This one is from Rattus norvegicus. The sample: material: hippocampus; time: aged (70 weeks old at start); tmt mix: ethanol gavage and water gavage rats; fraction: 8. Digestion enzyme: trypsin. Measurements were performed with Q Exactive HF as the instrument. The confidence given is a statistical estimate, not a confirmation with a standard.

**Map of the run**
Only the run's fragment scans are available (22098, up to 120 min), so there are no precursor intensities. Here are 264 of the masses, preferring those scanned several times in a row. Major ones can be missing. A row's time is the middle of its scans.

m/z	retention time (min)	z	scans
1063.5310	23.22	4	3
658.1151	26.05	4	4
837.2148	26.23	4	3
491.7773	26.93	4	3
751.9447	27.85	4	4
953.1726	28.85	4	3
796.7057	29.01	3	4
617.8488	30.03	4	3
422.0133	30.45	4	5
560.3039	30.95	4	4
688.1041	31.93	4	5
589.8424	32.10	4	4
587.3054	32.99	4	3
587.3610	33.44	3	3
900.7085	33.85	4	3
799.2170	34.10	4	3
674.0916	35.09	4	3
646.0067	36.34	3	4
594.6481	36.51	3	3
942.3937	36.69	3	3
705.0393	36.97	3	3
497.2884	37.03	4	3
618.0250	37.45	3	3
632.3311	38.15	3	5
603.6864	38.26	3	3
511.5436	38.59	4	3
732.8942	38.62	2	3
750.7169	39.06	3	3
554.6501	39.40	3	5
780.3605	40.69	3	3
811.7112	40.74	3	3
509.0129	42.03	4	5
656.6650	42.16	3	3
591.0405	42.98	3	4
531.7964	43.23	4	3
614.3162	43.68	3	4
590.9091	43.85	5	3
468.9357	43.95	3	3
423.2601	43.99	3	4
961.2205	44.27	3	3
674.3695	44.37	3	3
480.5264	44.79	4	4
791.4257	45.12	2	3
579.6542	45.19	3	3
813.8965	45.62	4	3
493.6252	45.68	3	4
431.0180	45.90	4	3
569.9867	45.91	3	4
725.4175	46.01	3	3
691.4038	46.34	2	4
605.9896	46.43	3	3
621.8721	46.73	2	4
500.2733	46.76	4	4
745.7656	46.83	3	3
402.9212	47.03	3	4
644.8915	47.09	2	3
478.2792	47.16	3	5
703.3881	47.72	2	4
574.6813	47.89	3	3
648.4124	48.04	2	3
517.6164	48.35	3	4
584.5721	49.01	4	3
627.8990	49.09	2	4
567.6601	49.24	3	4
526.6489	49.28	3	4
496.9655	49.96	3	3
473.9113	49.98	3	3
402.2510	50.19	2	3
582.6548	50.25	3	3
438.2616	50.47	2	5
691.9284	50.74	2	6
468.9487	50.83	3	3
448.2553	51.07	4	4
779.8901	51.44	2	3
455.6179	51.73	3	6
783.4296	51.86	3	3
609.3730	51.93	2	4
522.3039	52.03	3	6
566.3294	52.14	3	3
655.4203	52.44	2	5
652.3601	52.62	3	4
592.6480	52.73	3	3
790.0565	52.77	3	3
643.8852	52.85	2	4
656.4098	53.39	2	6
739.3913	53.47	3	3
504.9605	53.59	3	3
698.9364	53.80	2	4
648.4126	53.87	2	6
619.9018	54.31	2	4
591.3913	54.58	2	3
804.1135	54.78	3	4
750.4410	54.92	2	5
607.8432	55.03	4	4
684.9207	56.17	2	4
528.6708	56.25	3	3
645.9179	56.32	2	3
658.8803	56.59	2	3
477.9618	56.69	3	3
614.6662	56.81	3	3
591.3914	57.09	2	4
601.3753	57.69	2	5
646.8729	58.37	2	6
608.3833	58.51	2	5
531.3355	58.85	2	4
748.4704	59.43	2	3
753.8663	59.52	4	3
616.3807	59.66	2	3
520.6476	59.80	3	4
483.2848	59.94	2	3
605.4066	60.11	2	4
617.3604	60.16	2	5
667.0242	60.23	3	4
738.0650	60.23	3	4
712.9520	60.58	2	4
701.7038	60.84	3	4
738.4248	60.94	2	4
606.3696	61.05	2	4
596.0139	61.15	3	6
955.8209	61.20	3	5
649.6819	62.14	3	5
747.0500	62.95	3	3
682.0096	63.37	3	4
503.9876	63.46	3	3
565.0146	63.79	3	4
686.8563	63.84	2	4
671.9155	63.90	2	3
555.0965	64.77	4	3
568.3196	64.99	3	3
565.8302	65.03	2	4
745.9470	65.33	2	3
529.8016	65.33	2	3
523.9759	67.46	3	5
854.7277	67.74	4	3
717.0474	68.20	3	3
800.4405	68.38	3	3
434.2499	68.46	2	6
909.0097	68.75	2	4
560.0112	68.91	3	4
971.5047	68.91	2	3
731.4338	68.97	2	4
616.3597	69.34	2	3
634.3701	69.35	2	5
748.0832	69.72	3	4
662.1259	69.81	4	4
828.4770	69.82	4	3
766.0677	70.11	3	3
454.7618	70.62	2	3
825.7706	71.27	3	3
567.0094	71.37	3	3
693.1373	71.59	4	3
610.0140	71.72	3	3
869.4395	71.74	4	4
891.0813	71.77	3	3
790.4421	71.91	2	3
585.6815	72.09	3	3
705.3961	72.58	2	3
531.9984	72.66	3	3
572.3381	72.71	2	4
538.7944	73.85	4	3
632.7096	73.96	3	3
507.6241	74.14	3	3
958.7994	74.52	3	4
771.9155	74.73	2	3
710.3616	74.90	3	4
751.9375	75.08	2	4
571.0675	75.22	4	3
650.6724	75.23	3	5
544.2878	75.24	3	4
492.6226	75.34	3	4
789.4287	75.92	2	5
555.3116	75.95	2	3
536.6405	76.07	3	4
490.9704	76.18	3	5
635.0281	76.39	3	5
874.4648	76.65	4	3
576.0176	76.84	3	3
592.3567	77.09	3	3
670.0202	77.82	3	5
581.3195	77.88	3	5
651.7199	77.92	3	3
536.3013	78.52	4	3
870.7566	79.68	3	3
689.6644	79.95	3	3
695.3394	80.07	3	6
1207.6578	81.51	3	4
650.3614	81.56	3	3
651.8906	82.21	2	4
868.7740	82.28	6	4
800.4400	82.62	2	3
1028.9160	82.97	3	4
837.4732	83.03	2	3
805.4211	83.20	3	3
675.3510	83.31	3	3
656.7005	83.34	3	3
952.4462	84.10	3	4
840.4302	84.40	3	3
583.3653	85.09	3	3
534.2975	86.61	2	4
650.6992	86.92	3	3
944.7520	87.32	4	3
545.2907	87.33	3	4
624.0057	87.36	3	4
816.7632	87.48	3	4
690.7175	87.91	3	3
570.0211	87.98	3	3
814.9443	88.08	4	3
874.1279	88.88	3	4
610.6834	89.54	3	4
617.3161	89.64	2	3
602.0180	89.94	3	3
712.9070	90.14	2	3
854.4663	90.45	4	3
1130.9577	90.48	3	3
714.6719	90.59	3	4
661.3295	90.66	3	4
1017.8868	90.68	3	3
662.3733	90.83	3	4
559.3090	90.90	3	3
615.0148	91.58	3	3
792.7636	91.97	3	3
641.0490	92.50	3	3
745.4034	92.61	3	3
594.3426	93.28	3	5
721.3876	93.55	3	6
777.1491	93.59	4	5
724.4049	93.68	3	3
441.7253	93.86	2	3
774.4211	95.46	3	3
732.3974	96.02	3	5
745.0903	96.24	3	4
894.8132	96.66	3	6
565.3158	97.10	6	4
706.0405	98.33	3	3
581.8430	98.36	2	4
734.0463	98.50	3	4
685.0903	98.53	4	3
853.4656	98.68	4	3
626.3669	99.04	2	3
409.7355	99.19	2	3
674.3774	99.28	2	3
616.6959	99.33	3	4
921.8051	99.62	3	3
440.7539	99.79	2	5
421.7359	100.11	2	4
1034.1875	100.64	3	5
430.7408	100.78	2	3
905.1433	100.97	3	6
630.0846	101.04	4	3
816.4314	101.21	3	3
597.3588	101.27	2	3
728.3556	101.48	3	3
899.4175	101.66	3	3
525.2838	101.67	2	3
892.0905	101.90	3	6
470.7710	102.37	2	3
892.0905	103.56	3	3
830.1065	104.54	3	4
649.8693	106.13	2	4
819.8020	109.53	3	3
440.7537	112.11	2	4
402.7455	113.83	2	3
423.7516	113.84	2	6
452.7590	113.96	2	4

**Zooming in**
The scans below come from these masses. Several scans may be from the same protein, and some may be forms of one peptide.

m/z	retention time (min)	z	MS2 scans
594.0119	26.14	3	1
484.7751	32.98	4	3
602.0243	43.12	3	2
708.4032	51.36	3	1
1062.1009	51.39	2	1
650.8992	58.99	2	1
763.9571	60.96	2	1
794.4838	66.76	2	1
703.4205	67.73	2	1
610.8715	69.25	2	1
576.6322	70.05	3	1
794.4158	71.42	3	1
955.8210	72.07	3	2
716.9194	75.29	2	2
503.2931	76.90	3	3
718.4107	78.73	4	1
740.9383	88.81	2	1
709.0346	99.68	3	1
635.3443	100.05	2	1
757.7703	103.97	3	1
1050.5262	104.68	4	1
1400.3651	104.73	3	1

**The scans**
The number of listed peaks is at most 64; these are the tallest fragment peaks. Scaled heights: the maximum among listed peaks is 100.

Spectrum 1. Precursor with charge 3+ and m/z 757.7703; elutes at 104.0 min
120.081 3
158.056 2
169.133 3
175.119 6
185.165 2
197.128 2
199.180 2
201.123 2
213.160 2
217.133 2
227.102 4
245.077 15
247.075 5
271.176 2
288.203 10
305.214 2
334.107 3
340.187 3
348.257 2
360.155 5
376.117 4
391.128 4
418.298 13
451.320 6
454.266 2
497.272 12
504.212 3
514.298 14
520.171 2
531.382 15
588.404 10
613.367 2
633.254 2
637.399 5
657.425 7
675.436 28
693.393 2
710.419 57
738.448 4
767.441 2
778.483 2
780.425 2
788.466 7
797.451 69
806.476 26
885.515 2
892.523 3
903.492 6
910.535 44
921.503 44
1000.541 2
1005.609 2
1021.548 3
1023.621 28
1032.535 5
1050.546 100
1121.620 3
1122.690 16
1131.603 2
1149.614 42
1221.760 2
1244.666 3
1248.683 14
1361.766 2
Sequence: [+304.2071]-LLGSMDEVVLLSPVPELR
Match confidence: very strong, 99%
Close rivals: none
Source protein: Anaphase-promoting complex subunit 1 (Anapc1, A6HQ36)
Peak annotations:
mz,ion
175.12,y1 +R
288.20,y2 +L
514.30,y4 +PE
613.37,y5 +V
710.42,y6 +P
797.45,y7 +S
910.54,y8 +L
1023.62,y9 +L
1122.69,y10 +V
1221.76,y11 +V
418.30,b1 +[+304.2071]-L
531.38,b2 +L
588.40,b3 +G
675.44,b4 +S
806.48,b5 +M
921.50,b6 +D
1050.55,b7 +E
1149.61,b8 +V
1248.68,b9 +V
1361.77,b10 +L
271.18,y2-NH3
497.27,y4-NH3
693.39,y6-NH3
780.43,y7-NH3
892.52,y8-H2O
1005.61,y9-H2O
657.43,b4-H2O
788.47,b5-H2O
903.49,b6-H2O
1032.54,b7-H2O
1131.60,b8-H2O
778.48,a5
1121.62,a8
169.13,int PV-CO
185.17,int VL-CO
197.13,int PV
201.12,int LS
213.16,int VL
227.10,int PE
245.08,int DE
247.08,int MD
334.11,int SMD
340.19,int PEL
376.12,int MDE
391.13,int GSMD
305.21,tag ion

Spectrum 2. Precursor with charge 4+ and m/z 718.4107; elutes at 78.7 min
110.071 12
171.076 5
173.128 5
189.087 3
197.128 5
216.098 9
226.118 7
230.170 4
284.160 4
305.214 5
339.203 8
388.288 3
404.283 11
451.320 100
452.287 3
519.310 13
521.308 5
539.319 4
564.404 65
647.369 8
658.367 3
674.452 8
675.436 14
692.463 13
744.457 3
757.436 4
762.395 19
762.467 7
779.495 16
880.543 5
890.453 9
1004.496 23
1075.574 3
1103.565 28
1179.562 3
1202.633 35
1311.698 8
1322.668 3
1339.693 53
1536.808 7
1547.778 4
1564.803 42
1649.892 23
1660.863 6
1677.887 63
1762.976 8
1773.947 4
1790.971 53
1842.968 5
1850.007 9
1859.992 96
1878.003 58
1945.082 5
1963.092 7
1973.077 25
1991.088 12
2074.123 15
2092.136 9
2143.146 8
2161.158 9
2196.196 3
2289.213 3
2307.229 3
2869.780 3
Sequence: [+304.2071]-VDQDQNVVHPQLLSLTSQLK[+304.2071]
Match confidence: very strong, 99%
Close rivals: none
Source protein: Solute carrier family 12 member 5 (Slc12a5, Q63633)
Peak annotations:
mz,ion
451.32,y1 +K[+304.2071]
564.40,y2 +L
692.46,y3 +Q
779.50,y4 +S
880.54,y5 +T
404.28,b1 +[+304.2071]-V
519.31,b2 +D
647.37,b3 +Q
762.40,b4 +D
890.45,b5 +Q
1004.50,b6 +N
1103.57,b7 +V
1202.63,b8 +V
1339.69,b9 +H
1564.80,b11 +PQ
1677.89,b12 +L
1790.97,b13 +L
1878.00,b14 +S
1991.09,b15 +L
2092.14,b16 +T
2307.23,b18 +SQ
674.45,y3-H2O
675.44,y3-NH3
762.47,y4-NH3
1322.67,b9-NH3
1547.78,b11-NH3
1660.86,b12-NH3
1773.95,b13-NH3
1859.99,b14-H2O
1973.08,b15-H2O
2074.12,b16-H2O
2161.16,b17-H2O
2289.21,b18-H2O
1075.57,a7
1311.70,a9
1536.81,a11
1649.89,a12
1762.98,a13
1850.01,a14
1963.09,a15
171.08,int TS-H2O
189.09,int TS
216.10,int SQ
226.12,int PQ
339.20,int PQL
452.29,int PQLL
539.32,int PQLLS
110.07,imm(H)
305.21,tag ion

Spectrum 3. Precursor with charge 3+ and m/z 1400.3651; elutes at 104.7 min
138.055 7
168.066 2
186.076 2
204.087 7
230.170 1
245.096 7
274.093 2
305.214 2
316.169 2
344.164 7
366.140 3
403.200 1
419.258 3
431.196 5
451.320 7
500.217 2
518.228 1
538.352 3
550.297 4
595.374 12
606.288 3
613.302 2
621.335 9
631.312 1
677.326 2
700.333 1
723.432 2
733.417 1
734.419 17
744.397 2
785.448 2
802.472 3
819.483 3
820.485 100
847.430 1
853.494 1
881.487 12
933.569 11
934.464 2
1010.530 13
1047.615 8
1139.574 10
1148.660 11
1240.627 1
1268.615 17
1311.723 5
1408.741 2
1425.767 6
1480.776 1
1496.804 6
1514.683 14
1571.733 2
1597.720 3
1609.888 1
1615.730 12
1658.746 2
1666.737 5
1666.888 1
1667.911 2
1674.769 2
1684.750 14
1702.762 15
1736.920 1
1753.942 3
Sequence: [+304.2071]-NMALFEEEMDTSPM[+15.9949]VSSLLSGLANYTNLPQGSK[+304.2071]
Match confidence: very strong, 99%
Close rivals: none
Source protein: Solute carrier family 12 member 5 (Slc12a5, Q63633)
Peak annotations:
mz,ion
451.32,y1 +K[+304.2071]
538.35,y2 +S
595.37,y3 +G
723.43,y4 +Q
820.49,y5 +P
933.57,y6 +L
1047.62,y7 +N
1148.66,y8 +T
1311.72,y9 +Y
1425.77,y10 +N
1496.80,y11 +A
1609.89,y12 +L
1753.94,y14 +SG
419.26,b1 +[+304.2071]-N
550.30,b2 +M
621.34,b3 +A
734.42,b4 +L
881.49,b5 +F
1010.53,b6 +E
1139.57,b7 +E
1268.62,b8 +E
1514.68,b10 +MD
1615.73,b11 +T
1702.76,b12 +S
802.47,y5-H2O
1408.74,y10-NH3
1736.92,y14-NH3
1597.72,b11-H2O
1684.75,b12-H2O
853.49,a5
1240.63,a8
1674.77,a12
245.10,int PM[+15.9949]
316.17,int MAL
344.16,int PM[+15.9949]V
431.20,int SPM[+15.9949]V
518.23,int PM[+15.9949]VSS
631.31,int PM[+15.9949]VSSL
305.21,tag ion

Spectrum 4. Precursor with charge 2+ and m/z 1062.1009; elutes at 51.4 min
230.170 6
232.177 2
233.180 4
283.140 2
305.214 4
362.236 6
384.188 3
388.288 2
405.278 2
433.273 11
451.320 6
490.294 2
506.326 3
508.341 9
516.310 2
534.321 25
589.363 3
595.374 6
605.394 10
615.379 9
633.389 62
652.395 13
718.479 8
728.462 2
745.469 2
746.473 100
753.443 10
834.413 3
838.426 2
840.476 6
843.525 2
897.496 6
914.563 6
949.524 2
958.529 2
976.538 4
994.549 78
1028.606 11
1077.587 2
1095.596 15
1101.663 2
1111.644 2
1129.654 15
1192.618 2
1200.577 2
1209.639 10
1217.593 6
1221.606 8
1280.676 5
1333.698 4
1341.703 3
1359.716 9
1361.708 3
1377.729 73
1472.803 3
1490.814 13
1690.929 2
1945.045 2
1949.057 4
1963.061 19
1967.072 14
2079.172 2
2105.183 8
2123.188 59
Sequence: [+304.2071]-GATVLPANTPGSTGSGK[+304.2071]
Match confidence: very strong, 99%
Close rivals: none
Source protein: Oxysterol-binding protein (Osbp, D4A9D8)
Peak annotations:
mz,ion
451.32,y1 +K[+304.2071]
508.34,y2 +G
595.37,y3 +S
652.40,y4 +G
753.44,y5 +T
840.48,y6 +S
897.50,y7 +G
994.55,y8 +P
1095.60,y9 +T
1209.64,y10 +N
1280.68,y11 +A
1377.73,y12 +P
1490.81,y13 +L
1690.93,y15 +TV
362.24,b1 +[+304.2071]-G
433.27,b2 +A
534.32,b3 +T
633.39,b4 +V
746.47,b5 +L
843.53,b6 +P
914.56,b7 +A
1028.61,b8 +N
1129.65,b9 +T
976.54,y8-H2O
1077.59,y9-H2O
1192.62,y10-NH3
1359.72,y12-H2O
1472.80,y13-H2O
516.31,b3-H2O
615.38,b4-H2O
728.46,b5-H2O
1111.64,b9-H2O
405.28,a2
506.33,a3
605.39,a4
718.48,a5
1101.66,a9
2123.19,precursor
283.14,int PAN
384.19,int PANT
305.21,tag ion

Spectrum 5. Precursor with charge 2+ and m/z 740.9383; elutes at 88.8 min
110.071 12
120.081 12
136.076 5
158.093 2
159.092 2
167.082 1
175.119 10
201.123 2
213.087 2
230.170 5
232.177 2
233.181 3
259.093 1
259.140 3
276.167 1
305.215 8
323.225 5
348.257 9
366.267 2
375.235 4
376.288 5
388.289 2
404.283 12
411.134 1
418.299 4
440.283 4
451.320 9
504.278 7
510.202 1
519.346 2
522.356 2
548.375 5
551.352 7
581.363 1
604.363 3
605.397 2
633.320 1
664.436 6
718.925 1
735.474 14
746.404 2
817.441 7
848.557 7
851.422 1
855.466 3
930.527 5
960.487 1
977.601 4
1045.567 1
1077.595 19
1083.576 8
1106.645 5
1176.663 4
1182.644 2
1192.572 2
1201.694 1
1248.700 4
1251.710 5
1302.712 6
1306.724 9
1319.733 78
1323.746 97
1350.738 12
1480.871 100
Sequence: [+304.2071]-VFIAIEEVTR
Match confidence: very strong, 99%
Close rivals: none
Source protein: Dedicator of cytokinesis 5 (Dock5, A0A8I5ZK89)
Peak annotations:
mz,ion
175.12,y1 +R
276.17,y2 +T
375.24,y3 +V
504.28,y4 +E
633.32,y5 +E
746.40,y6 +I
817.44,y7 +A
930.53,y8 +I
1077.60,y9 +F
404.28,b1 +[+304.2071]-V
551.35,b2 +F
664.44,b3 +I
735.47,b4 +A
848.56,b5 +I
977.60,b6 +E
1106.65,b7 +E
158.09,y1-NH3
259.14,y2-NH3
376.29,a1
1480.87,precursor
120.08,imm(F)
305.22,tag ion

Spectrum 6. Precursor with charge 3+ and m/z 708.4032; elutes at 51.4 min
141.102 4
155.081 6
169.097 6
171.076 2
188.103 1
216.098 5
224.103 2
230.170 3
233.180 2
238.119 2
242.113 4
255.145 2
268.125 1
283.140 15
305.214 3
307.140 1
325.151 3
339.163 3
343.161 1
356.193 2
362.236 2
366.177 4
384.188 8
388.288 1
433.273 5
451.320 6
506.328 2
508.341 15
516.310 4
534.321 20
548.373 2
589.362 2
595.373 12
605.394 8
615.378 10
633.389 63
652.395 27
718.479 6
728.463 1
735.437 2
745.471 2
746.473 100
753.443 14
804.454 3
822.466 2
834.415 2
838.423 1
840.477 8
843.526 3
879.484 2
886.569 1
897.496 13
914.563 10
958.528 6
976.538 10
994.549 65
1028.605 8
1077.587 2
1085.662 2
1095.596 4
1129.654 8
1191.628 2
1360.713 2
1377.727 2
Same neutral mass as scan 4, in a different charge state and at about the same time. Recurring here: that scan's y3, y4, y5, y6, y7, y8, y9 and y12.
Sequence: [+304.2071]-GATVLPANTPGSTGSGK[+304.2071]
Match confidence: very strong, 99%
Close rivals: none
Source protein: Oxysterol-binding protein (Osbp, D4A9D8)
Peak annotations:
mz,ion
451.32,y1 +K[+304.2071]
508.34,y2 +G
595.37,y3 +S
652.40,y4 +G
753.44,y5 +T
840.48,y6 +S
897.50,y7 +G
994.55,y8 +P
1095.60,y9 +T
1377.73,y12 +PAN
362.24,b1 +[+304.2071]-G
433.27,b2 +A
534.32,b3 +T
633.39,b4 +V
746.47,b5 +L
843.53,b6 +P
914.56,b7 +A
1028.61,b8 +N
1129.65,b9 +T
735.44,y5-H2O
822.47,y6-H2O
879.48,y7-H2O
976.54,y8-H2O
1077.59,y9-H2O
1191.63,y10-H2O
1360.71,y12-NH3
516.31,b3-H2O
615.38,b4-H2O
728.46,b5-H2O
506.33,a3
605.39,a4
718.48,a5
886.57,a7
141.10,int PA-CO
155.08,int PG
169.10,int PA
188.10,int NT-CO
216.10,int NT
224.10,int PGS-H2O
242.11,int PGS
283.14,int PAN
343.16,int TPGS
384.19,int PANT
305.21,tag ion

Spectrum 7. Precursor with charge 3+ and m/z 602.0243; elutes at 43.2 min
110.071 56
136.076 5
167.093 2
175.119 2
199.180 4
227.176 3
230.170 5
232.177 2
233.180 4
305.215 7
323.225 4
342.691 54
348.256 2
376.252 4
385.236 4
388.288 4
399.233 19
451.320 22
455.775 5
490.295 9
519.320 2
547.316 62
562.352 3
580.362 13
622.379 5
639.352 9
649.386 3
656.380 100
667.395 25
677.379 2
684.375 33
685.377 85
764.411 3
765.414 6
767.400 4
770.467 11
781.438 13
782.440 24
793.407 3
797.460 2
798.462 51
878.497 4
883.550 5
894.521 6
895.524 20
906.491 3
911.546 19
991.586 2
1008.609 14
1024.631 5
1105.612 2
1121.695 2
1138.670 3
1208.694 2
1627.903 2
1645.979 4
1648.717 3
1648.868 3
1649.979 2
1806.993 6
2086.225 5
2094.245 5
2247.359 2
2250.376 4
Sequence: [+304.2071]-ANGHLLLNSEK[+304.2071]
Match confidence: very strong, 99%
Close rivals: none
Source protein: Leucine--tRNA ligase, cytoplasmic (Lars1, Q5PPJ6)
Peak annotations:
mz,ion
451.32,y1 +K[+304.2071]
580.36,y2 +E
667.40,y3 +S
781.44,y4 +N
894.52,y5 +L
376.25,b1 +[+304.2071]-A
490.30,b2 +N
547.32,b3 +G
684.38,b4 +H
342.69,b4++
797.46,b5 +L
399.23,b5++
455.78,b6++ +L
677.38,b10++
562.35,y2-H2O
649.39,y3-H2O
764.41,y4-NH3
348.26,a1
519.32,a3
656.38,a4
199.18,int LL-CO
227.18,int LL
110.07,imm(H)
305.22,tag ion

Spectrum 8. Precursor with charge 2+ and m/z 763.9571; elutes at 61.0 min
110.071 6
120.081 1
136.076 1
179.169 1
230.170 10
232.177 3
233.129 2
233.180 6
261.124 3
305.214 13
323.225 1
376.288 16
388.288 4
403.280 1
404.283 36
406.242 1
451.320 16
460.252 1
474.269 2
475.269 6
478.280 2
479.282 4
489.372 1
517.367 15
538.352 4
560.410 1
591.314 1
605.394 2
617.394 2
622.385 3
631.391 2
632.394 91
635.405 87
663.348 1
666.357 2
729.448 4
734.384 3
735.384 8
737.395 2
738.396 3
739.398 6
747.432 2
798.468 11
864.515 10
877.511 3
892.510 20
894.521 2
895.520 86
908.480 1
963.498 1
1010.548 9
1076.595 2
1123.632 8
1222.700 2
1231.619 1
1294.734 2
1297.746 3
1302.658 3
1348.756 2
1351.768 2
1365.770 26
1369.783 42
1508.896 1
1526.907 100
Sequence: [+304.2071]-VLDPYPSK[+304.2071]
Match confidence: very strong, 99%
Close rivals: none
Source protein: Leucine--tRNA ligase, cytoplasmic (Lars1, Q5PPJ6)
Peak annotations:
mz,ion
451.32,y1 +K[+304.2071]
538.35,y2 +S
635.41,y3 +P
798.47,y4 +Y
895.52,y5 +P
1010.55,y6 +D
1123.63,y7 +L
404.28,b1 +[+304.2071]-V
517.37,b2 +L
632.39,b3 +D
729.45,b4 +P
892.51,b5 +Y
1076.60,b7 +PS
617.39,y3-H2O
877.51,y5-H2O
376.29,a1
489.37,a2
864.52,a5
1526.91,precursor
233.13,int PY-CO
261.12,int PY
136.08,imm(Y)
305.21,tag ion

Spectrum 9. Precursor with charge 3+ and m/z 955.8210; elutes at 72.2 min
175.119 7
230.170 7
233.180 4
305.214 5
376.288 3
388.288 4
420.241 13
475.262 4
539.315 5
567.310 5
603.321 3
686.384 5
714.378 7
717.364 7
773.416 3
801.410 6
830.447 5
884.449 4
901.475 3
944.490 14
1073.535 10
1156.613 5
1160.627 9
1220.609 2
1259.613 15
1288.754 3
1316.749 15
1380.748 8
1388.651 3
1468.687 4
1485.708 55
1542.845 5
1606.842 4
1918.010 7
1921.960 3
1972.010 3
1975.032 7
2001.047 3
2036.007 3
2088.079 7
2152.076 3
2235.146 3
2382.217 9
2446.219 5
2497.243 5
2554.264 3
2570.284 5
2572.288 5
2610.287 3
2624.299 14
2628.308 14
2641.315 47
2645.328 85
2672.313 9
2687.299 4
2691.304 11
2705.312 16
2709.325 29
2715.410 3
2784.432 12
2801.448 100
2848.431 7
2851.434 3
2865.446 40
Sequence: [+304.2071]-DFFSM[+15.9949]K[+304.2071]PEWENLNQSNVR
Match confidence: very strong, 99%
Close rivals: none
Source protein: Solute carrier family 12 member 5 (Slc12a5, Q63633)
Peak annotations:
mz,ion
175.12,y1 +R
475.26,y4 +SNV
603.32,y5 +Q
717.36,y6 +N
830.45,y7 +L
944.49,y8 +N
1073.54,y9 +E
1259.61,y10 +W
1388.65,y11 +E
1485.71,y12 +P
1918.01,y13 +K[+304.2071]
2152.08,y15 +SM[+15.9949]
2446.22,y17 +FF
420.24,b1 +[+304.2071]-D
567.31,b2 +F
714.38,b3 +F
801.41,b4 +S
1380.75,b6 +M[+15.9949]K[+304.2071]
1606.84,b8 +PE
1921.96,b10 +WE
2036.01,b11 +N
1468.69,y12-NH3
2001.05,y14-CH4SO
2088.08,y15-CH4SO
2235.15,y16-CH4SO
2382.22,y17-CH4SO
884.45,b5-CH4SO
1316.75,b6-CH4SO
1542.85,b8-CH4SO
1972.01,b11-CH4SO
539.32,a2
686.38,a3
773.42,a4
2865.45,precursor
305.21,tag ion

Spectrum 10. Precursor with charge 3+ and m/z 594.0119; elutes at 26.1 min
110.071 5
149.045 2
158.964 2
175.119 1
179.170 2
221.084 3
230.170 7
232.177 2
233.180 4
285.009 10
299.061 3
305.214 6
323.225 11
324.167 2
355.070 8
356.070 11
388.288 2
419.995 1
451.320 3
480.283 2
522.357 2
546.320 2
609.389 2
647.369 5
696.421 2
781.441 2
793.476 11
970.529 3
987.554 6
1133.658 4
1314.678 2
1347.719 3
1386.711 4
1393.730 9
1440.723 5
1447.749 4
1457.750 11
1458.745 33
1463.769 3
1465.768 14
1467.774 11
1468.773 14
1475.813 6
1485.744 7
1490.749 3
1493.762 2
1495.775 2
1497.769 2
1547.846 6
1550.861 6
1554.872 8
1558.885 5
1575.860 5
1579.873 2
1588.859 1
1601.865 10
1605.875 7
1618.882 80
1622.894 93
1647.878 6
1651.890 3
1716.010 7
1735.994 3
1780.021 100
Sequence: [+304.2071]-PGSTPSRPSSAK[+304.2071]
Match confidence: strong, 90%
Close rivals: none
Source protein: Microtubule-associated protein RP/EB family member 2 (Mapre2, Q3B8Q0)
Peak annotations:
mz,ion
451.32,y1 +K[+304.2071]
522.36,y2 +A
609.39,y3 +S
696.42,y4 +S
793.48,y5 +P
1133.66,y8 +PSR
546.32,b3 +[+304.2071]-PGS
647.37,b4 +T
987.55,b7 +PSR
970.53,b7-NH3
1780.02,precursor
305.21,tag ion

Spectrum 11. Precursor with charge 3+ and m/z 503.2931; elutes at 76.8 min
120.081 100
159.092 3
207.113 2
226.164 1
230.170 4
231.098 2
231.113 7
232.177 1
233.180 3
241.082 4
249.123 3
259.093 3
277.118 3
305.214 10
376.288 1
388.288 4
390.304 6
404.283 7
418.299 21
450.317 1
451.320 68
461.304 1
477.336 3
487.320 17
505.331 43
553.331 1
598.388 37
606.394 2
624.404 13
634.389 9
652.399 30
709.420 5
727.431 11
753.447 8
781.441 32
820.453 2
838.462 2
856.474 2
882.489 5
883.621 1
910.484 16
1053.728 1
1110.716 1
Sequence: [+304.2071]-LSFEEFK[+304.2071]
Match confidence: very strong, 99%
Close rivals: none
Source protein: N-terminal EF-hand calcium-binding protein 1 (Necab1, Q9ESB5)
Peak annotations:
mz,ion
451.32,y1 +K[+304.2071]
226.16,y1++
598.39,y2 +F
727.43,y3 +E
856.47,y4 +E
418.30,b1 +[+304.2071]-L
505.33,b2 +S
652.40,b3 +F
781.44,b4 +E
910.48,b5 +E
709.42,y3-H2O
838.46,y4-H2O
487.32,b2-H2O
634.39,b3-H2O
390.30,a1
477.34,a2
624.40,a3
753.45,a4
882.49,a5
231.10,int EE-CO
241.08,int EE-H2O
249.12,int FE-CO
259.09,int EE
277.12,int FE
120.08,imm(F)
305.21,tag ion

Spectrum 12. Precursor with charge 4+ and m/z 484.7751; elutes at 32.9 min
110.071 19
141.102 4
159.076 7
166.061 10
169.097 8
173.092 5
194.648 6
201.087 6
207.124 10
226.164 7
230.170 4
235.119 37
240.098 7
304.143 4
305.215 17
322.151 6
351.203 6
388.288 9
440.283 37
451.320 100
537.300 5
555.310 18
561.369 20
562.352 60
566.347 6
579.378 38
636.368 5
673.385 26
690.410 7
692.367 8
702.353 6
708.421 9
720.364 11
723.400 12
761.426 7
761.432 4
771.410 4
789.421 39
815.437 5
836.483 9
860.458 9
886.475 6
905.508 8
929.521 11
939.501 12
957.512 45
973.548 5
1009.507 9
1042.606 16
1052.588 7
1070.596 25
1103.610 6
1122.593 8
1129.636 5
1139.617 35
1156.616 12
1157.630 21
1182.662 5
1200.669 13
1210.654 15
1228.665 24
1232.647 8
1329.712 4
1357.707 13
Sequence: [+304.2071]-PHSYPALSAEQK[+304.2071]
Match confidence: strong, 95%
Close rivals: none
Source protein: Fructose-bisphosphate aldolase C (Aldoc, P09117)
Peak annotations:
mz,ion
451.32,y1 +K[+304.2071]
226.16,y1++
579.38,y2 +Q
708.42,y3 +E
789.42,b4
886.48,b5 +P
957.51,b6 +A
1070.60,b7 +L
1157.63,b8 +S
1228.67,b9 +A
1357.71,b10 +E
561.37,y2-H2O
562.35,y2-NH3
690.41,y3-H2O
771.41,b4-H2O
939.50,b6-H2O
1052.59,b7-H2O
1139.62,b8-H2O
1210.65,b9-H2O
761.43,a4
929.52,a6
1042.61,a7
1129.64,a8
1200.67,a9
1329.71,a10
141.10,int PA-CO
159.08,int SA
169.10,int PA
173.09,int AE-CO
201.09,int AE
110.07,imm(H)
305.22,tag ion

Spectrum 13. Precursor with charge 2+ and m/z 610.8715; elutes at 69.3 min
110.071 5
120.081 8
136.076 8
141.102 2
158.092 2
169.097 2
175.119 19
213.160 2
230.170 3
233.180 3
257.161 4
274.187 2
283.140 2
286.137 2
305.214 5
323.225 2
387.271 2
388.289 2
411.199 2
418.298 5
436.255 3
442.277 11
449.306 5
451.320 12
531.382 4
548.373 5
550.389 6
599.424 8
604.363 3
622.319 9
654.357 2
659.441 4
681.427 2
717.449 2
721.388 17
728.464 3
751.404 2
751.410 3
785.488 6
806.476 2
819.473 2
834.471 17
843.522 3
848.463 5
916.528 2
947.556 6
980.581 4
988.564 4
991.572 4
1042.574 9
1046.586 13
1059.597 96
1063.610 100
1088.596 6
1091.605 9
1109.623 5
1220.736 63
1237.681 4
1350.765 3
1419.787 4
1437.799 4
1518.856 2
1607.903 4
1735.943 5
Sequence: [+304.2071]-MGEVLLVR
Match confidence: very strong, 99%
Close rivals: none
Source protein: Dihydrolipoyllysine-residue acetyltransferase component of pyruvate dehydrogenase complex, mitochondrial (Dlat, P08461)
Peak annotations:
mz,ion
175.12,y1 +R
274.19,y2 +V
387.27,y3 +L
599.42,y5 +VL
728.46,y6 +E
785.49,y7 +G
436.26,b1 +[+304.2071]-M
622.32,b3 +GE
721.39,b4 +V
834.47,b5 +L
947.56,b6 +L
158.09,y1-NH3
257.16,y2-NH3
806.48,a5
1220.74,precursor
305.21,tag ion

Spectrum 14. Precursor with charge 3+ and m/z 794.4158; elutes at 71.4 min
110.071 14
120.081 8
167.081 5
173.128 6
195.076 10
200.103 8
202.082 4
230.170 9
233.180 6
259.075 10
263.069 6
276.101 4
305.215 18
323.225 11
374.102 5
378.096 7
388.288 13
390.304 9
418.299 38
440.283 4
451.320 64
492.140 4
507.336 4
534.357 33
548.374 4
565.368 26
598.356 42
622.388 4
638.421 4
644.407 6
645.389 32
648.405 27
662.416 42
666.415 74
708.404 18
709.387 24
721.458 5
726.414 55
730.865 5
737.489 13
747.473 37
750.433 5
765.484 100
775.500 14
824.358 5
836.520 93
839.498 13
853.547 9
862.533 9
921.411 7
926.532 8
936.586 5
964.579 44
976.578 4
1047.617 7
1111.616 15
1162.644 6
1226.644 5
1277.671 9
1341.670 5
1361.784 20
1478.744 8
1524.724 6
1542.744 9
Sequence: [+304.2071]-IFTVAQM[+15.9949]DDNSIQM[+15.9949]K[+304.2071]
Match confidence: very strong, 99%
Close rivals: none
Source protein: Solute carrier family 12 member 5 (Slc12a5, Q63633) (or a close relative)
Peak annotations:
mz,ion
451.32,y1 +K[+304.2071]
598.36,y2 +M[+15.9949]
726.41,y3 +Q
839.50,y4 +I
926.53,y5 +S
418.30,b1 +[+304.2071]-I
565.37,b2 +F
666.42,b3 +T
765.48,b4 +V
836.52,b5 +A
964.58,b6 +Q
1111.62,b7 +M[+15.9949]
1226.64,b8 +D
1341.67,b9 +D
1542.74,b11 +NS
534.36,y2-CH4SO
662.42,y3-CH4SO
708.40,y3-H2O
709.39,y3-NH3
775.50,y4-CH4SO
862.53,y5-CH4SO
976.58,y6-CH4SO
648.41,b3-H2O
747.47,b4-H2O
1047.62,b7-CH4SO
1162.64,b8-CH4SO
1277.67,b9-CH4SO
1478.74,b11-CH4SO
1524.72,b11-H2O
390.30,a1
638.42,a3
737.49,a4
936.59,a6
200.10,int AQ
202.08,int NS
263.07,int M[+15.9949]D
276.10,int QM[+15.9949]
378.10,int M[+15.9949]DD
492.14,int M[+15.9949]DDN
120.08,imm(F)
305.22,tag ion

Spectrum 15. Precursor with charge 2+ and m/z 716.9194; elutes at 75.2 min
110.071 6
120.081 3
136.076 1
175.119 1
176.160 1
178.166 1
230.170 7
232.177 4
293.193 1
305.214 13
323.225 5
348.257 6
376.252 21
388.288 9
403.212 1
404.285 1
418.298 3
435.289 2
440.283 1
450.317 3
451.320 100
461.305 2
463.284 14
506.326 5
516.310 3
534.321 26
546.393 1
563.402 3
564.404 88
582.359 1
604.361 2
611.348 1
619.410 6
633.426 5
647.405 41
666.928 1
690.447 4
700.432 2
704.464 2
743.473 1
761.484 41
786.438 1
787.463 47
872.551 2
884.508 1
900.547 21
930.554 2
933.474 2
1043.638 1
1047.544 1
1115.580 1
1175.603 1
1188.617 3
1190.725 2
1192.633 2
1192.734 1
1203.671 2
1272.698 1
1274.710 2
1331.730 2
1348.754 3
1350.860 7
Sequence: [+304.2071]-ASALAC[+47.9847]LK[+304.2071]
Match confidence: strong, 90%
Close rivals: none
Source protein: Dihydrolipoyllysine-residue acetyltransferase component of pyruvate dehydrogenase complex, mitochondrial (Dlat, P08461)
Peak annotations:
mz,ion
451.32,y1 +K[+304.2071]
564.40,y2 +L
786.44,y4 +AC[+47.9847]
376.25,b1 +[+304.2071]-A
463.28,b2 +S
534.32,b3 +A
647.41,b4 +L
546.39,y2-H2O
516.31,b3-H2O
700.43,b5-H2O
348.26,a1
435.29,a2
506.33,a3
619.41,a4
305.21,tag ion

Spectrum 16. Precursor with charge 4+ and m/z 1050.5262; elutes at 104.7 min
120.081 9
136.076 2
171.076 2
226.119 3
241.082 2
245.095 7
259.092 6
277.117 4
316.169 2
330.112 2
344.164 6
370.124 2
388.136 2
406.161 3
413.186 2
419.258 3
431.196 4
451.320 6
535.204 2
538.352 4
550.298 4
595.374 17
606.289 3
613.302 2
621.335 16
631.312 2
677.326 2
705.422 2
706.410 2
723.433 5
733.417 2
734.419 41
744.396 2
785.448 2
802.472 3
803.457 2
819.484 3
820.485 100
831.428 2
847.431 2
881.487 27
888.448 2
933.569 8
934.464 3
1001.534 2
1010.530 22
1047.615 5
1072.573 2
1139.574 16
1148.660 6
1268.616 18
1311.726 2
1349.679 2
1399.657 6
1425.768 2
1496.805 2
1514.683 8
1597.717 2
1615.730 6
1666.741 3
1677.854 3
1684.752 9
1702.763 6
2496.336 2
The same neutral mass as scan 3, at another charge and at about the same time. Shared peaks include that scan's y4, y5, y6, y7, y8, y9, y10 and y11.
Sequence: [+304.2071]-NMALFEEEMDTSPM[+15.9949]VSSLLSGLANYTNLPQGSK[+304.2071]
Match confidence: very strong, 99%
Close rivals: none
Source protein: Solute carrier family 12 member 5 (Slc12a5, Q63633)
Peak annotations:
mz,ion
451.32,y1 +K[+304.2071]
538.35,y2 +S
595.37,y3 +G
723.43,y4 +Q
820.49,y5 +P
933.57,y6 +L
1047.62,y7 +N
1148.66,y8 +T
1311.73,y9 +Y
1425.77,y10 +N
1496.81,y11 +A
419.26,b1 +[+304.2071]-N
550.30,b2 +M
621.34,b3 +A
734.42,b4 +L
881.49,b5 +F
1010.53,b6 +E
1139.57,b7 +E
1268.62,b8 +E
1399.66,b9 +M
1514.68,b10 +D
1615.73,b11 +T
1702.76,b12 +S
705.42,y4-H2O
706.41,y4-NH3
802.47,y5-H2O
803.46,y5-NH3
1597.72,b11-H2O
1684.75,b12-H2O
226.12,int PQ
241.08,int EE-H2O
245.10,int PM[+15.9949]
259.09,int EE
277.12,int FE
316.17,int MAL
344.16,int PM[+15.9949]V
370.12,int EEE-H2O
388.14,int EEE
406.16,int FEE
431.20,int SPM[+15.9949]V
535.20,int FEEE
631.31,int PM[+15.9949]VSSL
120.08,imm(F)
136.08,imm(Y)

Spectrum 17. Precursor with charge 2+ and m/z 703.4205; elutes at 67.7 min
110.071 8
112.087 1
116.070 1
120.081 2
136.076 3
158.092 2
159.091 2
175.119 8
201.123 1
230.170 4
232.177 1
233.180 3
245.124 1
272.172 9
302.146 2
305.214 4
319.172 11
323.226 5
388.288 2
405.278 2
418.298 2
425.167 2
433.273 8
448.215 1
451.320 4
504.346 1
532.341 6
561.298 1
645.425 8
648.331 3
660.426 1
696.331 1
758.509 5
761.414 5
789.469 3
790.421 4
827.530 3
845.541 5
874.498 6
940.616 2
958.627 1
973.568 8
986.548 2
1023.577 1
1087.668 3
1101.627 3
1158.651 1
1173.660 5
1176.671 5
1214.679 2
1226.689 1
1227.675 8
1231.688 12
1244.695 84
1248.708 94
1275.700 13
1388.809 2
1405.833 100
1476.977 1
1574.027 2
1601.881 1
Sequence: [+304.2071]-QVLLSLEGSR
Match confidence: very strong, 99%
Close rivals: none
Source protein: Chondroitin sulfate proteoglycan 4 (Cspg4, Q00657)
Peak annotations:
mz,ion
175.12,y1 +R
319.17,y3 +GS
448.22,y4 +E
561.30,y5 +L
648.33,y6 +S
761.41,y7 +L
874.50,y8 +L
973.57,y9 +V
433.27,b1 +[+304.2071]-Q
532.34,b2 +V
645.43,b3 +L
758.51,b4 +L
845.54,b5 +S
958.63,b6 +L
1087.67,b7 +E
158.09,y1-NH3
245.12,y2-NH3
302.15,y3-NH3
827.53,b5-H2O
940.62,b6-H2O
405.28,a1
504.35,a2
1405.83,precursor
112.09,imm(R-NH3)
305.21,tag ion

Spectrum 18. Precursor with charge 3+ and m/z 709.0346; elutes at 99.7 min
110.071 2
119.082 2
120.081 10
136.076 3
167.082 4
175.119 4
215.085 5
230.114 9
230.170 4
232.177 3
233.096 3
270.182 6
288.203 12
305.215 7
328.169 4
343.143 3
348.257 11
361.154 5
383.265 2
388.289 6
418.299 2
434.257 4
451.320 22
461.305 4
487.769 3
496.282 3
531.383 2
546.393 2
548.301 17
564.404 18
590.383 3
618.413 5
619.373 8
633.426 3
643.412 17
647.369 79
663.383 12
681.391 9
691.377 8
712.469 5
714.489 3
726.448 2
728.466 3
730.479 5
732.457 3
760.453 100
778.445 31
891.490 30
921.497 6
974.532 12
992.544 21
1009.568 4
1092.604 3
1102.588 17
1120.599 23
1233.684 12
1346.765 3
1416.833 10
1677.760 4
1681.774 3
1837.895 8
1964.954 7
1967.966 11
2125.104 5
Sequence: no peptide assigned

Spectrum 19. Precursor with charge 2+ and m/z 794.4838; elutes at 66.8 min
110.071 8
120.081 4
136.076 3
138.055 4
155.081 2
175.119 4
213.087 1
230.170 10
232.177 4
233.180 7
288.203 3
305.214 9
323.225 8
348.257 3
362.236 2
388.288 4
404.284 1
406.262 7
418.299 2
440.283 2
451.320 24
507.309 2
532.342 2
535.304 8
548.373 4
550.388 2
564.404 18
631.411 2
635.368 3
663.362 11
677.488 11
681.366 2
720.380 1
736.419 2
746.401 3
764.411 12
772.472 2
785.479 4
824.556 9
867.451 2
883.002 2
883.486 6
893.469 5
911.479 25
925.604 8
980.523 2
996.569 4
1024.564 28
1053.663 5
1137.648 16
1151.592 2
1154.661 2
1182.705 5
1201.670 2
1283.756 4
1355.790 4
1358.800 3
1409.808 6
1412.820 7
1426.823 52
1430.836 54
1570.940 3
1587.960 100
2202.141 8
Sequence: [+304.2071]-TEQTFILK[+304.2071]
Match confidence: very strong, 99%
Close rivals: none
Source protein: Ribosomal protein S6 kinase delta-1 (Rps6kc1, A0A0G2KB60)
Peak annotations:
mz,ion
451.32,y1 +K[+304.2071]
564.40,y2 +L
677.49,y3 +I
824.56,y4 +F
925.60,y5 +T
1053.66,y6 +Q
1182.71,y7 +E
406.26,b1 +[+304.2071]-T
535.30,b2 +E
663.36,b3 +Q
764.41,b4 +T
911.48,b5 +F
1024.56,b6 +I
1137.65,b7 +L
746.40,b4-H2O
893.47,b5-H2O
507.31,a2
635.37,a3
736.42,a4
883.49,a5
996.57,a6
785.48,precursor-H2O++
1587.96,precursor
120.08,imm(F)
305.21,tag ion

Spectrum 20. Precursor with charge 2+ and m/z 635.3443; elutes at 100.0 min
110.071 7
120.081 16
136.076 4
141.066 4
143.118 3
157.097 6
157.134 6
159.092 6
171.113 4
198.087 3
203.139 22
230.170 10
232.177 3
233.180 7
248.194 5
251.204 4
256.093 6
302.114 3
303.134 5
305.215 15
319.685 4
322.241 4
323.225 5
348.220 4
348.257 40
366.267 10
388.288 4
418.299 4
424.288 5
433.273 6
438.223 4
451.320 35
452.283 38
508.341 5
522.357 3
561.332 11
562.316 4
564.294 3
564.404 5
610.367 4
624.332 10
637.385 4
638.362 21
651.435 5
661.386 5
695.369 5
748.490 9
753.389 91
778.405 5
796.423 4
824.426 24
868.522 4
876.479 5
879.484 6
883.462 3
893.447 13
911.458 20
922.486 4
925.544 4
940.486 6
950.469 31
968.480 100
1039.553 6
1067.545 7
Sequence: [+304.2071]-FWDASGVAL
Match confidence: very strong, 99%
Close rivals: none
Source protein: Lethal(2) giant larvae protein homolog 1 (Llgl1, Q8K4K5)
Peak annotations:
mz,ion
203.14,y2 +AL
452.28,b1 +[+304.2071]-F
638.36,b2 +W
753.39,b3 +D
824.43,b4 +A
911.46,b5 +S
968.48,b6 +G
1067.55,b7 +V
893.45,b5-H2O
950.47,b6-H2O
424.29,a1
610.37,a2
883.46,a5
940.49,a6
1039.55,a7
143.12,int VA-CO
157.10,int GV
171.11,int VA
302.11,int WD
120.08,imm(F)
159.09,imm(W)
305.22,tag ion

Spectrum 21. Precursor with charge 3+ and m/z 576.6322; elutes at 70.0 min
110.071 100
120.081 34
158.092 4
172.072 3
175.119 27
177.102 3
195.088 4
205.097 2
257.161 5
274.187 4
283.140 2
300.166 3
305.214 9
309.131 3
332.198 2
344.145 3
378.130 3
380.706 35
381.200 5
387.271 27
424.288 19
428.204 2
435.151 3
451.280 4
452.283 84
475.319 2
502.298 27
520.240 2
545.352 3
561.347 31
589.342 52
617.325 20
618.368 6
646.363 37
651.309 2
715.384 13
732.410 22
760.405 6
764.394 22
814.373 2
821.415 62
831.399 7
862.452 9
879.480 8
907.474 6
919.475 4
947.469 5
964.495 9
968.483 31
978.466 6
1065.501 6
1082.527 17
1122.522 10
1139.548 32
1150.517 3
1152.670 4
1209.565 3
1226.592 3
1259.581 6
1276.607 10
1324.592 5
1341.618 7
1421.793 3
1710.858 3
Sequence: [+304.2071]-FHGNFGFDDLVR
Match confidence: very strong, 99%
Close rivals: none
Source protein: HCLS1-associated protein X-1 (Hax1, Q7TSE9)
Peak annotations:
mz,ion
175.12,y1 +R
274.19,y2 +V
387.27,y3 +L
502.30,y4 +D
617.33,y5 +D
764.39,y6 +F
821.42,y7 +G
968.48,y8 +F
1082.53,y9 +N
1139.55,y10 +G
1276.61,y11 +H
452.28,b1 +[+304.2071]-F
589.34,b2 +H
646.36,b3 +G
760.41,b4 +N
380.71,b4++
907.47,b5 +F
964.50,b6 +G
1226.59,b8 +FD
1341.62,b9 +D
158.09,y1-NH3
257.16,y2-NH3
1065.50,y9-NH3
1122.52,y10-NH3
1259.58,y11-NH3
947.47,b6-NH3
1209.57,b8-NH3
1324.59,b9-NH3
424.29,a1
561.35,a2
618.37,a3
732.41,a4
879.48,a5
172.07,int GN
177.10,int FG-CO
195.09,int HG
205.10,int FG
309.13,int HGN
344.15,int DDL
378.13,int FDD
435.15,int GFDD
110.07,imm(H)
120.08,imm(F)
305.21,tag ion

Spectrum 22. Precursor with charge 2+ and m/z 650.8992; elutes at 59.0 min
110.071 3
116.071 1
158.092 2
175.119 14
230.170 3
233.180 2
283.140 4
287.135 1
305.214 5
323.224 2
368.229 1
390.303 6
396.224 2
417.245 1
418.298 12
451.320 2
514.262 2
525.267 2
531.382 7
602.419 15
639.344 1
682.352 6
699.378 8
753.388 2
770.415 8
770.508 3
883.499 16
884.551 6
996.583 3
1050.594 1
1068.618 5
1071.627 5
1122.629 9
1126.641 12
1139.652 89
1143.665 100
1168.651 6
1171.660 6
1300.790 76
Sequence: [+304.2071]-IIAPANLER
Match confidence: strong, 90%
Close rivals: none
Peak annotations:
mz,ion
175.12,y1 +R
417.25,y3 +LE
699.38,y6 +PAN
770.42,y7 +A
883.50,y8 +I
418.30,b1 +[+304.2071]-I
531.38,b2 +I
602.42,b3 +A
770.51,b5 +PA
884.55,b6 +N
158.09,y1-NH3
287.14,y2-NH3
514.26,y4-NH3
682.35,y6-NH3
753.39,y7-NH3
390.30,a1
1300.79,precursor
283.14,int PAN
396.22,int PANL
525.27,int PANLE
305.21,tag ion

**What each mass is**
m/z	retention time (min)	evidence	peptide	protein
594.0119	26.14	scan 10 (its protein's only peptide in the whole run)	[+304.2071]-PGSTPSRPSSAK[+304.2071]	Mapre2 (rests on one peptide)
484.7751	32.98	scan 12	[+304.2071]-PHSYPALSAEQK[+304.2071]	Aldoc
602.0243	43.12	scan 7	[+304.2071]-ANGHLLLNSEK[+304.2071]	Lars1
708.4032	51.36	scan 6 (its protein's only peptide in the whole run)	[+304.2071]-GATVLPANTPGSTGSGK[+304.2071]	Osbp (rests on one peptide)
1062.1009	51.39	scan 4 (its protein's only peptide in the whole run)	[+304.2071]-GATVLPANTPGSTGSGK[+304.2071]	Osbp (rests on one peptide)
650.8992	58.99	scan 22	[+304.2071]-IIAPANLER	-
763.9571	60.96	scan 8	[+304.2071]-VLDPYPSK[+304.2071]	Lars1
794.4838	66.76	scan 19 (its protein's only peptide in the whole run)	[+304.2071]-TEQTFILK[+304.2071]	Rps6kc1 (rests on one peptide)
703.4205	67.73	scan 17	[+304.2071]-QVLLSLEGSR	Cspg4
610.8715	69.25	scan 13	[+304.2071]-MGEVLLVR	Dlat
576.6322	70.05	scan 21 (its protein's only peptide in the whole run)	[+304.2071]-FHGNFGFDDLVR	Hax1 (rests on one peptide)
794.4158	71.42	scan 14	[+304.2071]-IFTVAQM[+15.9949]DDNSIQM[+15.9949]K[+304.2071]	Slc12a5 (or a close relative)
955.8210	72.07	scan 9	[+304.2071]-DFFSM[+15.9949]K[+304.2071]PEWENLNQSNVR	Slc12a5
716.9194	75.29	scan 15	[+304.2071]-ASALAC[+47.9847]LK[+304.2071]	Dlat
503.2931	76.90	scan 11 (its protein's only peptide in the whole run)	[+304.2071]-LSFEEFK[+304.2071]	Necab1 (rests on one peptide)
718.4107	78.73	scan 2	[+304.2071]-VDQDQNVVHPQLLSLTSQLK[+304.2071]	Slc12a5
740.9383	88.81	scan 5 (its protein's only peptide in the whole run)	[+304.2071]-VFIAIEEVTR	Dock5 (rests on one peptide)
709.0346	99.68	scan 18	not assigned	-
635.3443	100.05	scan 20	[+304.2071]-FWDASGVAL	Llgl1
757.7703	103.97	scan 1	[+304.2071]-LLGSMDEVVLLSPVPELR	Anapc1
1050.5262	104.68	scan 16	[+304.2071]-NMALFEEEMDTSPM[+15.9949]VSSLLSGLANYTNLPQGSK[+304.2071]	Slc12a5
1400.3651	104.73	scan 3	[+304.2071]-NMALFEEEMDTSPM[+15.9949]VSSLLSGLANYTNLPQGSK[+304.2071]	Slc12a5

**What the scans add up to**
- Scans 2, 3, 9, 14 and 16: 4 peptides of Solute carrier family 12 member 5 (Slc12a5, Q63633). These scans cover residues 67-99, 703-722, 881-895 and 1054-1071 of its 1139 residues. 1 of the peptides could also come from a close relative.
- Scans 7 and 8: 2 peptides of Leucine--tRNA ligase, cytoplasmic (Lars1, Q5PPJ6). These scans cover residues 273-280 and 708-718 of its 1178 residues.
- Scans 13 and 15: 2 peptides of Dihydrolipoyllysine-residue acetyltransferase component of pyruvate dehydrogenase complex, mitochondrial (Dlat, P08461). These scans cover residues 439-446 and 468-475 of its 632 residues.